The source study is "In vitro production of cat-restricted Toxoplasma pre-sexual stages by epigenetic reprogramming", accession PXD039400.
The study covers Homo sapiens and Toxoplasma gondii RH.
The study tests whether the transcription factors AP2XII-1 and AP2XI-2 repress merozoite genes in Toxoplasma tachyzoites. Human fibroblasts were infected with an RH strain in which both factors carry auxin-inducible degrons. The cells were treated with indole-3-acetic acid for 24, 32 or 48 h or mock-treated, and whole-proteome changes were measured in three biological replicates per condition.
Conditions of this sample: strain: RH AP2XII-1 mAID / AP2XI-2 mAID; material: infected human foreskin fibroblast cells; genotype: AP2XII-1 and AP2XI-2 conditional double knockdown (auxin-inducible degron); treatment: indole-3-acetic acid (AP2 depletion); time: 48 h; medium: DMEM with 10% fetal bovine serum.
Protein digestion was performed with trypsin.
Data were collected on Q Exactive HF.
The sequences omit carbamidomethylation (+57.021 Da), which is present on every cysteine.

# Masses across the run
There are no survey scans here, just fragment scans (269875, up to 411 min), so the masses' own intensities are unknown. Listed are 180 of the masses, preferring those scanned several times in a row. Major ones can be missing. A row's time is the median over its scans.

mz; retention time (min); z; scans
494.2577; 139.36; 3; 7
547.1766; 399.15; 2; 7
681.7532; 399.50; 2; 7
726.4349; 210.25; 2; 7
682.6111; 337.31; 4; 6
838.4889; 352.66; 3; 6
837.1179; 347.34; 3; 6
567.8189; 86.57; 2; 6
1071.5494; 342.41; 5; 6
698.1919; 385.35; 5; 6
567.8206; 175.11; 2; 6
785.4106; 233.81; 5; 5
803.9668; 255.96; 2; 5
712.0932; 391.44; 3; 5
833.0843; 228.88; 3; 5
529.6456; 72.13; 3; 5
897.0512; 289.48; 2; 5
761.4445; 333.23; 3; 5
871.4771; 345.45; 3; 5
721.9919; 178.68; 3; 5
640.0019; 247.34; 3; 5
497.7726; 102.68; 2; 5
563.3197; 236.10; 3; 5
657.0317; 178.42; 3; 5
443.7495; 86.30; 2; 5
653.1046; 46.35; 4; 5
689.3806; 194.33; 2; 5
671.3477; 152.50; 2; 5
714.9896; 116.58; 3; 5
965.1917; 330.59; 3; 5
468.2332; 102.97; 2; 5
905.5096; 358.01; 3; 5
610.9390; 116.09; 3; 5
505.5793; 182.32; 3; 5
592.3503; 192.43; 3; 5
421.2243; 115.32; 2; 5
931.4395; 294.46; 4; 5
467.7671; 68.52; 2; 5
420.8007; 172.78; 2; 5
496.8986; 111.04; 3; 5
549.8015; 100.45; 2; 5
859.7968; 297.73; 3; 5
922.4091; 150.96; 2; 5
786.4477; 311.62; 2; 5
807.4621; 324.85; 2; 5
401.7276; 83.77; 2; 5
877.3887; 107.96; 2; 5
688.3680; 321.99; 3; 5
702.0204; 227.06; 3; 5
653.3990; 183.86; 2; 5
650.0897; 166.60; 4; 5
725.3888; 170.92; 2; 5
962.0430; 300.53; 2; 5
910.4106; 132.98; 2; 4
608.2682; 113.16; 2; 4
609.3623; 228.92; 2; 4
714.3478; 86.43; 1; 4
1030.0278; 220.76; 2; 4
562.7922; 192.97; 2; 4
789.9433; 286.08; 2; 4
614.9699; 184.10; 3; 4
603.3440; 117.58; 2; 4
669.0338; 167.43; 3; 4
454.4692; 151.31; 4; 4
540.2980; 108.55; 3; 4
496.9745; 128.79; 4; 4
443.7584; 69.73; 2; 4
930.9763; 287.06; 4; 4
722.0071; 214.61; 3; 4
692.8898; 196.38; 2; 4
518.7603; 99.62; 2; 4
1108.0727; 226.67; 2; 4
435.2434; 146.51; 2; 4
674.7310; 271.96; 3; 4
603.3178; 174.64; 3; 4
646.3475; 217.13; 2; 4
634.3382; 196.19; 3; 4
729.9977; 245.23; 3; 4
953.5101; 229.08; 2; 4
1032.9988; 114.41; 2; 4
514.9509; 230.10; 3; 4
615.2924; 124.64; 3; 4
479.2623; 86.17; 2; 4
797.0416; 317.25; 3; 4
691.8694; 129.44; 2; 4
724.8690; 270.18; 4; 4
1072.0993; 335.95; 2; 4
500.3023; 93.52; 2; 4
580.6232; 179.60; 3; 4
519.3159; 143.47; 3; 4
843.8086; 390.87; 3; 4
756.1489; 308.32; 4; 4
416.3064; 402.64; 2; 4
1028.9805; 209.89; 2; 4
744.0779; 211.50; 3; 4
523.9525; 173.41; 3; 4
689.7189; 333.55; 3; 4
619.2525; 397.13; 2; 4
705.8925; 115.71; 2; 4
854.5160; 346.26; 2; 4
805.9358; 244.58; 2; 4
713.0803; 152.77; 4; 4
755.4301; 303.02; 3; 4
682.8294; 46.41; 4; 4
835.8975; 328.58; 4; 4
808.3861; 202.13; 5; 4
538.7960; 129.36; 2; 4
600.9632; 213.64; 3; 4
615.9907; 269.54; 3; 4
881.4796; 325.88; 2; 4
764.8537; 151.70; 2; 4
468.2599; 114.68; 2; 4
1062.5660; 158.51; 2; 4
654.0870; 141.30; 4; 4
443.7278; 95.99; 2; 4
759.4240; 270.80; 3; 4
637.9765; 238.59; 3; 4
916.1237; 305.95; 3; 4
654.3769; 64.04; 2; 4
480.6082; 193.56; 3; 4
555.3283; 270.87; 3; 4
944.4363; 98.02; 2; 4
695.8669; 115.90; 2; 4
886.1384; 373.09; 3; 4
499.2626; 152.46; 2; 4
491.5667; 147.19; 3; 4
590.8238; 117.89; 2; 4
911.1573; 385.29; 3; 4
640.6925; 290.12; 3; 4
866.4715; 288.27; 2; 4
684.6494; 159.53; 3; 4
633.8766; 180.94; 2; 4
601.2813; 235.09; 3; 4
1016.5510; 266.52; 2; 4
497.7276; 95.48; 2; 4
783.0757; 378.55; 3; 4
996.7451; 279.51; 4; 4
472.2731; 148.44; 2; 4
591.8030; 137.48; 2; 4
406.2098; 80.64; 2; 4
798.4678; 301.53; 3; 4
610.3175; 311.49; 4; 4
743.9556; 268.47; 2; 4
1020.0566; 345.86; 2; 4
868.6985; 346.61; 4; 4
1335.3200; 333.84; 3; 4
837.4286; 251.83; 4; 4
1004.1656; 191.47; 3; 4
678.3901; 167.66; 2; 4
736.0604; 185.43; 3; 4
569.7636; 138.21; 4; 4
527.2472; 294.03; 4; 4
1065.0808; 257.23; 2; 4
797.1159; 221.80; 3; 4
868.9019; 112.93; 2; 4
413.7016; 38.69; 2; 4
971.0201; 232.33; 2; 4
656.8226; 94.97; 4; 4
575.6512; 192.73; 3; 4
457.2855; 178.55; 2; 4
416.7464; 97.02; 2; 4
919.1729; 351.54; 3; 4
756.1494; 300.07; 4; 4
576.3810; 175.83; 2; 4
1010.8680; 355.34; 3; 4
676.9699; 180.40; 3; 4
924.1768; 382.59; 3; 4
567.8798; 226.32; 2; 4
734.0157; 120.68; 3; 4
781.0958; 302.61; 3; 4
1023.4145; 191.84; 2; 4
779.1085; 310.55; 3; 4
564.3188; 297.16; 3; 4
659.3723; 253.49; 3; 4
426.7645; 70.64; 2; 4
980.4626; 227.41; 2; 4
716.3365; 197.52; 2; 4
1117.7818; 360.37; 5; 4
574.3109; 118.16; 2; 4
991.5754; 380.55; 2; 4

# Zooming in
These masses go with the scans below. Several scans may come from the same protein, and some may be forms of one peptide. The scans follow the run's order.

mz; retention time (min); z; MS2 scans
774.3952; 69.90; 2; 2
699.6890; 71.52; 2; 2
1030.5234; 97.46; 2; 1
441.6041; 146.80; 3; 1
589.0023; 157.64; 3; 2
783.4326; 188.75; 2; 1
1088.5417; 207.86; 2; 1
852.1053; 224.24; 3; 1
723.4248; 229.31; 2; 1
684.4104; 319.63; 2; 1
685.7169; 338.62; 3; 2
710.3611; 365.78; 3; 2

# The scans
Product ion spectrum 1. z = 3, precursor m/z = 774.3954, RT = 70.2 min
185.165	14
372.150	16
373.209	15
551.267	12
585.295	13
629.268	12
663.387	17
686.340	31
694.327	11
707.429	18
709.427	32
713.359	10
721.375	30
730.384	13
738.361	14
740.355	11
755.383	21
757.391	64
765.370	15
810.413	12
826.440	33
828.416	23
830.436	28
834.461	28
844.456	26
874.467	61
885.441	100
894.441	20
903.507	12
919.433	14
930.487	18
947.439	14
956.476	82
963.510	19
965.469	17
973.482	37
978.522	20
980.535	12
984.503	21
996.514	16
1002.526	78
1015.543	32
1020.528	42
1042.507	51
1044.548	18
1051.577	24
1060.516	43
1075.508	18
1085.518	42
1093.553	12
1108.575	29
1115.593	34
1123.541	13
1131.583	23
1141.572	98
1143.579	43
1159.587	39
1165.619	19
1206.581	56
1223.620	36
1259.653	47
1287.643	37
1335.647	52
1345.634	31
Ion assignments: 585.295: y4 | 686.340: y5 +T | 757.391: y6 +A | 828.416: y7 +A | 885.441: y8 +G | 956.476: y9 +A | 1085.518: y10 +E | 980.535: b9 | 1051.577: b10 +A | 1165.619: b12 +GG | 740.355: y6-17 | 810.413: y7-18 | 834.461: b8-17 | 963.510: b9-17 | 996.514: b21-18^2+
Call: KPLSPLSQEAGGAEAGAATLCHR
Confidence: 90%
Next best: none
Probably mixed in: LVELAHYM(ox)SVQDGA, 2+, precursor 774.87. Ions: 663.387: b6 | 973.482: b8 | 1060.516: b9 | 1159.587: b10 | 1287.643: b11

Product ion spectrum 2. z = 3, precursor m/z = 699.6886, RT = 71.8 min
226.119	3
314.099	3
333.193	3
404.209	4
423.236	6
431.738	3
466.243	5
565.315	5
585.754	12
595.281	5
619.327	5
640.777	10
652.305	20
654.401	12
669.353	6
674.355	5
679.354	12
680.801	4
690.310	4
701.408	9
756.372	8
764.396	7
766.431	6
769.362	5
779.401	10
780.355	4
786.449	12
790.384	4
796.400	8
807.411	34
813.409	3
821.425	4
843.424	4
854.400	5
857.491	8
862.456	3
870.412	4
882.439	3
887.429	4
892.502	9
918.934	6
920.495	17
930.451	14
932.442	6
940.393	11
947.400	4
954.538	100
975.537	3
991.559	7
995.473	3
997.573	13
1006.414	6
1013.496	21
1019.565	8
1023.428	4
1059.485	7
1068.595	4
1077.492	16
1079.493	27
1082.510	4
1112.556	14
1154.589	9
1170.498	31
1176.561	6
Ion assignments: no assignments
Call: no confident match
Some peaks fit a peptide that may have been co-isolated: RPPDVNQLVM(ox)SSHTEELK, 3+, precursor 699.36. Ions: 466.243: b4 | 619.327: y5 | 679.354: b6 | 807.411: b7 | 843.424: y7 | 920.495: b8 | 930.451: y8 | 1019.565: b9 | 1077.492: y9 | 1176.561: y10

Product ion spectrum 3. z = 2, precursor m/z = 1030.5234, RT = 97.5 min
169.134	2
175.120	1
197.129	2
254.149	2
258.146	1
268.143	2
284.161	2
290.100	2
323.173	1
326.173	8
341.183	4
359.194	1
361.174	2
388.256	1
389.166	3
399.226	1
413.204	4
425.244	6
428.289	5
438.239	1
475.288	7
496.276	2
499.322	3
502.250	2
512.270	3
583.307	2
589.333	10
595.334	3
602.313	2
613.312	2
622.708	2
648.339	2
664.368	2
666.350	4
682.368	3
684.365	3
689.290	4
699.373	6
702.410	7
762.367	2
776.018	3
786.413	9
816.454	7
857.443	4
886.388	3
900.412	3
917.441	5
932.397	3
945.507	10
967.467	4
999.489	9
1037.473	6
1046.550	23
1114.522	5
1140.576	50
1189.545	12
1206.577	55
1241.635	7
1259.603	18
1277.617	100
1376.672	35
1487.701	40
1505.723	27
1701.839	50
Ion assignments: 388.256: y3 +LQK | 475.288: y4 +S | 589.333: y5 +N | 702.410: y6 +L | 816.454: y7 +N | 945.507: y8 +E | 1046.550: y9 +T | 1206.577: y10 +C | 1277.617: y11 +A | 1376.672: y12 +V | 1505.723: y13 +E | 1701.839: y15 +PV | 359.194: b4 | 684.365: b7 +PVE | 258.146: y2-17 | 1189.545: y10-17 | 1259.603: y11-18 | 1487.701: y13-18 | 254.149: b3-18 | 341.183: b4-18 | 438.239: b5-18 | 666.350: b7-18 | 169.134: int. PV-28 | 197.129: int. PV | 284.161: int. SPV | 326.173: int. PVE | 399.226: int. VEVA | 413.204: int. SPVE | 496.276: int. PVEVA
Call: VATSPVEVACTENLNSLQK
Confidence: 99%
Next best: none

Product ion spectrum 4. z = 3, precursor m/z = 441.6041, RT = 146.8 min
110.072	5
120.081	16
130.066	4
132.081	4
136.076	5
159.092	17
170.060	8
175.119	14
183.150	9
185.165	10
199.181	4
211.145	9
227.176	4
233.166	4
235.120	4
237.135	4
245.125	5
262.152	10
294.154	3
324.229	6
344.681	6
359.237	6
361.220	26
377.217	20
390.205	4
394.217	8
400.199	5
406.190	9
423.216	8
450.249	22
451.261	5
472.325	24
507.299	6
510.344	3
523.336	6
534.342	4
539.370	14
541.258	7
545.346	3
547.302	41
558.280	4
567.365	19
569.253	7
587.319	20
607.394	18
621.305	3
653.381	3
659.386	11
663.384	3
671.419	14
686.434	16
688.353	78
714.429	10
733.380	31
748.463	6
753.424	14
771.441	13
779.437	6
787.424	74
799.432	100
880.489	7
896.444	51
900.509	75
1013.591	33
Ion assignments: 175.119: y1 +R | 450.249: y3 +FQ | 294.154: y4^2+ +H | 688.353: y5 +T | 344.681: y5^2+ | 787.424: y6 +V | 394.217: y6^2+ | 900.509: y7 +L | 1013.591: y8 +L | 507.299: y8^2+ | 185.165: a2 | 324.229: int. PLL | 110.072: imm. H | 120.081: imm. F
Call: LVPLLVTHFQR
Confidence: 99%
Next best: none
Probably mixed in: WVHYWWVSR, 3+, precursor 440.22. Ions: 262.152: y2 | 361.220: y3 | 423.216: b3 | 547.302: y4 | 733.380: y5 | 896.444: y6

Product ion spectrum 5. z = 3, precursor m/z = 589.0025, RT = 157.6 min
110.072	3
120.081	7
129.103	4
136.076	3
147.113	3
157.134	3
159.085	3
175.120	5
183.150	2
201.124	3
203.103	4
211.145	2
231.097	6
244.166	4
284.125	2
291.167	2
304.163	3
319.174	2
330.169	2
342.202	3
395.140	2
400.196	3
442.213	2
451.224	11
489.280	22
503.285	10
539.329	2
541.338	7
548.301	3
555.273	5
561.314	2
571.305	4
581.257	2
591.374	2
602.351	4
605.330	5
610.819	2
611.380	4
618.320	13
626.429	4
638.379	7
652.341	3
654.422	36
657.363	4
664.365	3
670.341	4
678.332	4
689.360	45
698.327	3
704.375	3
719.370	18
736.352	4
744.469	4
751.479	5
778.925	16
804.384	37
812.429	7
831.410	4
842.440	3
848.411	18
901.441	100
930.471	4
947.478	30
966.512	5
Ion assignments: 175.120: y1 +R | 319.174: y3 +SG | 489.280: y5 +GL | 618.320: y6 +E | 689.360: y7 +A | 804.384: y8 +D | 901.441: y9 +P | 451.224: y9^2+ | 541.338: b5 | 654.422: b6 +L | 751.479: b7 +P | 626.429: a6 | 183.150: int. LP-28 | 201.124: int. LS | 211.145: int. LP | 284.125: int. PDA | 342.202: int. EVL
Call: AKEVLLPLPDAEGLSGR
Confidence: 99%
Next best: none

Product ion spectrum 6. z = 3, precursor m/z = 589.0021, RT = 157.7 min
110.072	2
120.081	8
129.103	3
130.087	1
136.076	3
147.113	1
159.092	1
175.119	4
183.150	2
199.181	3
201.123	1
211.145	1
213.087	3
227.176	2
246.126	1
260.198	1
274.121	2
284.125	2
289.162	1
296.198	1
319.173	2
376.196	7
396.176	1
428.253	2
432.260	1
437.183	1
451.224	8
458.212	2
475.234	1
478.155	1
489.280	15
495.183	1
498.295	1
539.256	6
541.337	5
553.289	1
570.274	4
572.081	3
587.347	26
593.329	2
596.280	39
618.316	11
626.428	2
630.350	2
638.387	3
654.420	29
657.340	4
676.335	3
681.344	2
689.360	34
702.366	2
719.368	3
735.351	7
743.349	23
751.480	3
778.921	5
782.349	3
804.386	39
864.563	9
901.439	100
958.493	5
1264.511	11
Same precursor as scan 5 and at about the same time. The peaks in common include that scan's y1, y3, y5, y6, y7, y8, y9 and y9^2+.
Ion assignments: 175.119: y1 +R | 319.173: y3 +SG | 432.260: y4 +L | 489.280: y5 +G | 618.316: y6 +E | 689.360: y7 +A | 804.386: y8 +D | 901.439: y9 +P | 451.224: y9^2+ | 428.253: b4 | 541.337: b5 +L | 654.420: b6 +L | 751.480: b7 +P | 864.563: b8 +L | 630.350: b12-17^2+ | 626.428: a6 | 183.150: int. LP-28 | 199.181: int. LL-28 | 201.123: int. LS | 211.145: int. LP | 213.087: int. PD | 227.176: int. LL | 284.125: int. PDA
Call: AKEVLLPLPDAEGLSGR
Confidence: 99%
Next best: none

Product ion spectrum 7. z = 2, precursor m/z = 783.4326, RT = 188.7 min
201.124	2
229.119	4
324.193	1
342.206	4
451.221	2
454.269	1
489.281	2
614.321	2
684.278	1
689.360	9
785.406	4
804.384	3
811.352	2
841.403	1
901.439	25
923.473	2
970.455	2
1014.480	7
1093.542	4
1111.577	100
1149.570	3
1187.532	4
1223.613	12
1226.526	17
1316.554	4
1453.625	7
Against scan 6, this peptide measures about 199.13 Da lighter. Recurring here: that scan's y5, y7, y8, y9 and y9^2+. Shifted by that mass: scan 6's b4 to 229.119 (b2 here), b5 to 342.206 (b3 here).
Ion assignments: 489.281: y5 | 689.360: y7 +AE | 804.384: y8 +D | 901.439: y9 +P | 451.221: y9^2+ | 1111.577: y11 +PL | 229.119: b2 +EV | 342.206: b3 +L | 324.193: b3-18 | 201.124: a2
Call: EVLLPLPDAEGLSGR
Confidence: 99%
Next best: none

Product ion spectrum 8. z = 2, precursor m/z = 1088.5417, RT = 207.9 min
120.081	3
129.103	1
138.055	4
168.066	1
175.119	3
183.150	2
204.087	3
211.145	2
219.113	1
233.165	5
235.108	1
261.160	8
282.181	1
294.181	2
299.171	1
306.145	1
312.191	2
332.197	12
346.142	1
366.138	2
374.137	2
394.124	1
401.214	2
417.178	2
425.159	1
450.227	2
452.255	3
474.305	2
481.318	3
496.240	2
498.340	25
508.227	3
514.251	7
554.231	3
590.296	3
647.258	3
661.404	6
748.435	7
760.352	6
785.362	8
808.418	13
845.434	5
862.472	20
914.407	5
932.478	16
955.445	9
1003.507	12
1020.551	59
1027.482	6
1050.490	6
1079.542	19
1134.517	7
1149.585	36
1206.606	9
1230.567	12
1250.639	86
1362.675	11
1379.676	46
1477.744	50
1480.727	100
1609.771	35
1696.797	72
Ion assignments: 175.119: y1 +R | 498.340: y4 +PLL | 661.404: y5 +Y | 748.435: y6 +S | 862.472: y7 +N | 1020.551: y9 +SA | 1149.585: y10 +E | 1250.639: y11 +T | 1379.676: y12 +E | 1480.727: y13 +T | 1609.771: y14 +E | 1696.797: y15 +S | 261.160: b2 +FL | 332.197: b3 +A | 481.318: y4-17 | 233.165: a2 | 183.150: int. PL-28 | 211.145: int. PL | 219.113: int. AF | 235.108: int. FS | 306.145: int. AFS | 120.081: imm. F
Call: FLAFSETETESANSYPLLR as its M+1 isotope
Confidence: 99%
Next best: none

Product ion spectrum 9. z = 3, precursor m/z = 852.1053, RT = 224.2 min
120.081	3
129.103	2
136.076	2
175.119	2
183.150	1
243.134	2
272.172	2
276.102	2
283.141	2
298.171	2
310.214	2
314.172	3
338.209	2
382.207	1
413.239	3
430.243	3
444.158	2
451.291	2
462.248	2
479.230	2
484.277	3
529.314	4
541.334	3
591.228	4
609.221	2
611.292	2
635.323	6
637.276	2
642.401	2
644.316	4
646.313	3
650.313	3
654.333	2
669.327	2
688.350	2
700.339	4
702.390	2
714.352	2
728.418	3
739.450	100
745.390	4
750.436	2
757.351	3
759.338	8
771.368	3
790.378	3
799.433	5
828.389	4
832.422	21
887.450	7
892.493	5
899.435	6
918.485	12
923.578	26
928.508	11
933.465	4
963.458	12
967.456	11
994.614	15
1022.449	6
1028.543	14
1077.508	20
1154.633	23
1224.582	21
Ion assignments: 175.119: y1 +R | 272.172: y2 +P | 430.243: y4 +AS | 529.314: y5 +V | 642.401: y6 +L | 739.450: y7 +P | 923.578: y9 +AL | 994.614: y10 +A | 1154.633: y11 +C | 887.450: y17^2+ | 413.239: b4 | 484.277: b5 +A | 1224.582: b12-18 | 243.134: int. LE | 310.214: int. PLV | 314.172: int. LEA
Call: AVLEAPLSCSVDSACAALPLVASPR
Confidence: 99%
Next best: none

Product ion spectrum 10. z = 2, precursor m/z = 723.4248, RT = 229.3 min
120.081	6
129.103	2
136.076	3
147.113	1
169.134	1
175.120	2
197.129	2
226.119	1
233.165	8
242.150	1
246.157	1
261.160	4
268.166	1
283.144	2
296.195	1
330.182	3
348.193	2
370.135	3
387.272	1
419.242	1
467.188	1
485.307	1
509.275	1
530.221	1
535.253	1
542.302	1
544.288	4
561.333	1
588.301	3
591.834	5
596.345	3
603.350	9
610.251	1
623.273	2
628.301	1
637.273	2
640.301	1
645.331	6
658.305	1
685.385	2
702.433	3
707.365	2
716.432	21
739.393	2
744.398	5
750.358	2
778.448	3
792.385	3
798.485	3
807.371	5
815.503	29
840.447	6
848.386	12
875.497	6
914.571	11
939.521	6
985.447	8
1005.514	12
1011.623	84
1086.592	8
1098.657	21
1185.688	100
Ion assignments: 175.120: y1 +R | 387.272: y3 +LV | 603.350: y5 +SE | 716.432: y6 +I | 815.503: y7 +V | 914.571: y8 +V | 1011.623: y9 +P | 1098.657: y10 +S | 1185.688: y11 +S | 261.160: b2 +FL | 348.193: b3 +S | 330.182: b3-18 | 233.165: a2 | 169.134: int. PV-28 | 197.129: int. PV | 296.195: int. PVV | 120.081: imm. F
Call: FLSSPVVISELVR
Confidence: 99%
Next best: none

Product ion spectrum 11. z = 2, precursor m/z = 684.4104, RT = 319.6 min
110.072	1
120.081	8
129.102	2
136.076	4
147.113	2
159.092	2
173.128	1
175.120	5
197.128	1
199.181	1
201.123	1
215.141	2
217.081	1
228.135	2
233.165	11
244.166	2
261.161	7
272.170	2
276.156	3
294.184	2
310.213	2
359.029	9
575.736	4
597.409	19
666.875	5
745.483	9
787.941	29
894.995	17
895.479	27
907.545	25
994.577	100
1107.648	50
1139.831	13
Ion assignments: 175.120: y1 +R | 597.409: y5 | 907.545: y7 +YF | 994.577: y8 +S | 1107.648: y9 +I | 261.161: b2 +LF | 233.165: a2 | 173.128: int. IS-28 | 197.128: int. PV | 201.123: int. IS | 310.213: int. PVL | 120.081: imm. F | 136.076: imm. Y
Call: LFISYFPVLLR
Confidence: 99%
Next best: none

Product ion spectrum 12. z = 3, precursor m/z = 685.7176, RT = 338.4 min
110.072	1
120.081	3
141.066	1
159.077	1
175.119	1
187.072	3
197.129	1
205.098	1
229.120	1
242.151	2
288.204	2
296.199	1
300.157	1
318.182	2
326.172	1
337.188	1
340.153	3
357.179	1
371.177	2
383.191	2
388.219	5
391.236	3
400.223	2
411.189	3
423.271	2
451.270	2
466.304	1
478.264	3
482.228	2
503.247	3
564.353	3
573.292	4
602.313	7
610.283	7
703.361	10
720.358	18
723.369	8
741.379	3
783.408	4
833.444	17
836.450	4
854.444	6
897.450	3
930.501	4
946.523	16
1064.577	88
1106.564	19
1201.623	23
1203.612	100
Ion assignments: 391.236: y3 +PFK | 478.264: y4 +S | 783.408: y7 +FAS | 854.444: y8 +A | 1064.577: y10 +PL | 187.072: b2 +GE | 159.077: a2 | 451.270: int. SLLH | 110.072: imm. H | 120.081: imm. F
Call: GEAGLLSLLHPLAFASSPFK
Confidence: 90%
Next best: none
Probably mixed in: QLDAAELLPCLIFNFHR, 3+, precursor 686.36. Ions: 175.119: y1 | 242.151: b2 | 357.179: b3 | 573.292: y4 | 720.358: y5 | 741.379: b7 | 833.444: y6 | 946.523: y7 | 1106.564: y8 | 1203.612: y9

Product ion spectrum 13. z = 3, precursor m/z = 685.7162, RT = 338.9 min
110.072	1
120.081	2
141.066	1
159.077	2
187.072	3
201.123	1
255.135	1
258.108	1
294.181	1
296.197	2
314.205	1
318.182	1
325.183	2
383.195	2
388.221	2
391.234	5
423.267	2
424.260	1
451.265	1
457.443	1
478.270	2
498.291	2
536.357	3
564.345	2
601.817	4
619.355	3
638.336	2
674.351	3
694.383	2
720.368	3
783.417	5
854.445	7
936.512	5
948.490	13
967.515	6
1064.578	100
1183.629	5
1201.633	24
Same precursor as scan 12. Shared peaks include scan 12's b2, y3, y4, y7, y8 and y10.
Ion assignments: 294.181: y2 +FK | 391.234: y3 +P | 478.270: y4 +S | 783.417: y7 +FAS | 854.445: y8 +A | 967.515: y9 +L | 1064.578: y10 +P | 1201.633: y11 +H | 187.072: b2 +GE | 258.108: b3 +A | 383.195: y7-18^2+ | 1183.629: y11-18 | 159.077: a2 | 201.123: int. LS | 296.197: int. LLS-18 | 314.205: int. LLS | 451.265: int. SLLH | 110.072: imm. H | 120.081: imm. F
Call: GEAGLLSLLHPLAFASSPFK
Confidence: 99%
Next best: none

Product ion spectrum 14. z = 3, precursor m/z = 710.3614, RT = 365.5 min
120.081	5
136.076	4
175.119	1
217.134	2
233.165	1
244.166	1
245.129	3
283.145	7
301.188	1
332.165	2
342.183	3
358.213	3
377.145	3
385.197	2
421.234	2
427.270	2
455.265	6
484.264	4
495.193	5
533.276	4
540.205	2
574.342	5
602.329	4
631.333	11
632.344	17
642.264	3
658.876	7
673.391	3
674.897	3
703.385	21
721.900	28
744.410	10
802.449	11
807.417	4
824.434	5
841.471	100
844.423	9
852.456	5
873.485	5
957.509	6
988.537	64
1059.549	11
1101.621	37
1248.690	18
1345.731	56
Ion assignments: 175.119: y1 +R | 484.264: y4 +HTA | 631.333: y5 +F | 744.410: y6 +L | 841.471: y7 +P | 421.234: y7^2+ | 988.537: y8 +F | 1101.621: y9 +L | 1248.690: y10 +F | 1345.731: y11 +P | 721.900: y12^2+ +P | 852.456: y14^2+ +NF | 540.205: b4 | 824.434: y7-17 | 283.145: a2 | 217.134: int. FP-28 | 245.129: int. FP | 342.183: int. FPP | 358.213: int. PFL | 377.145: int. FDN | 455.265: int. PPFL | 120.081: imm. F | 136.076: imm. Y
Call: YFDNFPPFLFPLFHTAR
Confidence: 99%
Next best: none

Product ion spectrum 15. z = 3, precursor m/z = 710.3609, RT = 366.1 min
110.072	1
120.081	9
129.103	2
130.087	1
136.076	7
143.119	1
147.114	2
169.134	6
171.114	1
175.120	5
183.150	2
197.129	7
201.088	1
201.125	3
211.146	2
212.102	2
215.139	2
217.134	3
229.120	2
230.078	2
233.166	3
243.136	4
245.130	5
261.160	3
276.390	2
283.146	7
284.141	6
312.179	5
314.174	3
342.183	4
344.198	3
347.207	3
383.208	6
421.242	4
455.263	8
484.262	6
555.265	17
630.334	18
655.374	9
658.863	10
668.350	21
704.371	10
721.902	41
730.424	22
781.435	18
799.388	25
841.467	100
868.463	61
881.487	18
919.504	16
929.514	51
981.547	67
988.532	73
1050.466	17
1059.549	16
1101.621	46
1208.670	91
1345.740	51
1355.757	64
The same precursor as scan 14. Shared peaks include scan 14's y1, y4, y7, y7^2+, y8, y9, y11 and y12^2+.
Ion assignments: 175.120: y1 +R | 347.207: y3 +TA | 484.262: y4 +H | 841.467: y7 +PLF | 421.242: y7^2+ | 988.532: y8 +F | 1101.621: y9 +L | 1345.740: y11 +PF | 721.902: y12^2+ +P | 283.146: a2 | 342.183: int. FPP | 455.263: int. PPFL | 110.072: imm. H | 120.081: imm. F | 136.076: imm. Y
Call: YFDNFPPFLFPLFHTAR
Confidence: 99%
Next best: none

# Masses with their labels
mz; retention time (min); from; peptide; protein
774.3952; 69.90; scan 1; KPLSPLSQEAGGAEAGAATLCHR; Gpi16 subunit, GPI transamidase component protein (B9Q3G3)
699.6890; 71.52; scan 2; unassigned; -
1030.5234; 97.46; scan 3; VATSPVEVACTENLNSLQK; Gpi16 subunit, GPI transamidase component protein (B9Q3G3)
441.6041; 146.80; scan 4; LVPLLVTHFQR; SIT4 phosphatase-associated protein (V5B1M1)
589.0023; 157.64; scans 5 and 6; AKEVLLPLPDAEGLSGR; Gpi16 subunit, GPI transamidase component protein (B9Q3G3)
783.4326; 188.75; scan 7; EVLLPLPDAEGLSGR; Gpi16 subunit, GPI transamidase component protein (B9Q3G3)
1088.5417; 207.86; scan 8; FLAFSETETESANSYPLLR as its M+1 isotope; Gpi16 subunit, GPI transamidase component protein (B9Q3G3)
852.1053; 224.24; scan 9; AVLEAPLSCSVDSACAALPLVASPR; Gpi16 subunit, GPI transamidase component protein (B9Q3G3)
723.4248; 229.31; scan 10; FLSSPVVISELVR; SIT4 phosphatase-associated protein (V5B1M1)
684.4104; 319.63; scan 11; LFISYFPVLLR; SIT4 phosphatase-associated protein (V5B1M1)
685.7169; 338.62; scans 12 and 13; GEAGLLSLLHPLAFASSPFK; Gpi16 subunit, GPI transamidase component protein (B9Q3G3)
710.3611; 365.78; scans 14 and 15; YFDNFPPFLFPLFHTAR; Gpi16 subunit, GPI transamidase component protein (B9Q3G3)

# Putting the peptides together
- Scans 1, 3, 5, 6, 7, 8, 9, 12, 13, 14 and 15: 8 peptides of Gpi16 subunit, GPI transamidase component protein (BN1205_069890, B9Q3G3, Toxoplasma gondii). These scans cover residues 246-264, 270-289, 293-311, 465-481, 522-538, 547-569 and 663-687 of its 769 residues.
- Scans 4, 10 and 11: 3 peptides of SIT4 phosphatase-associated protein (TGVEG_319930, V5B1M1, Toxoplasma gondii). These scans cover residues 150-162, 383-393 and 922-932 of its 1140 residues.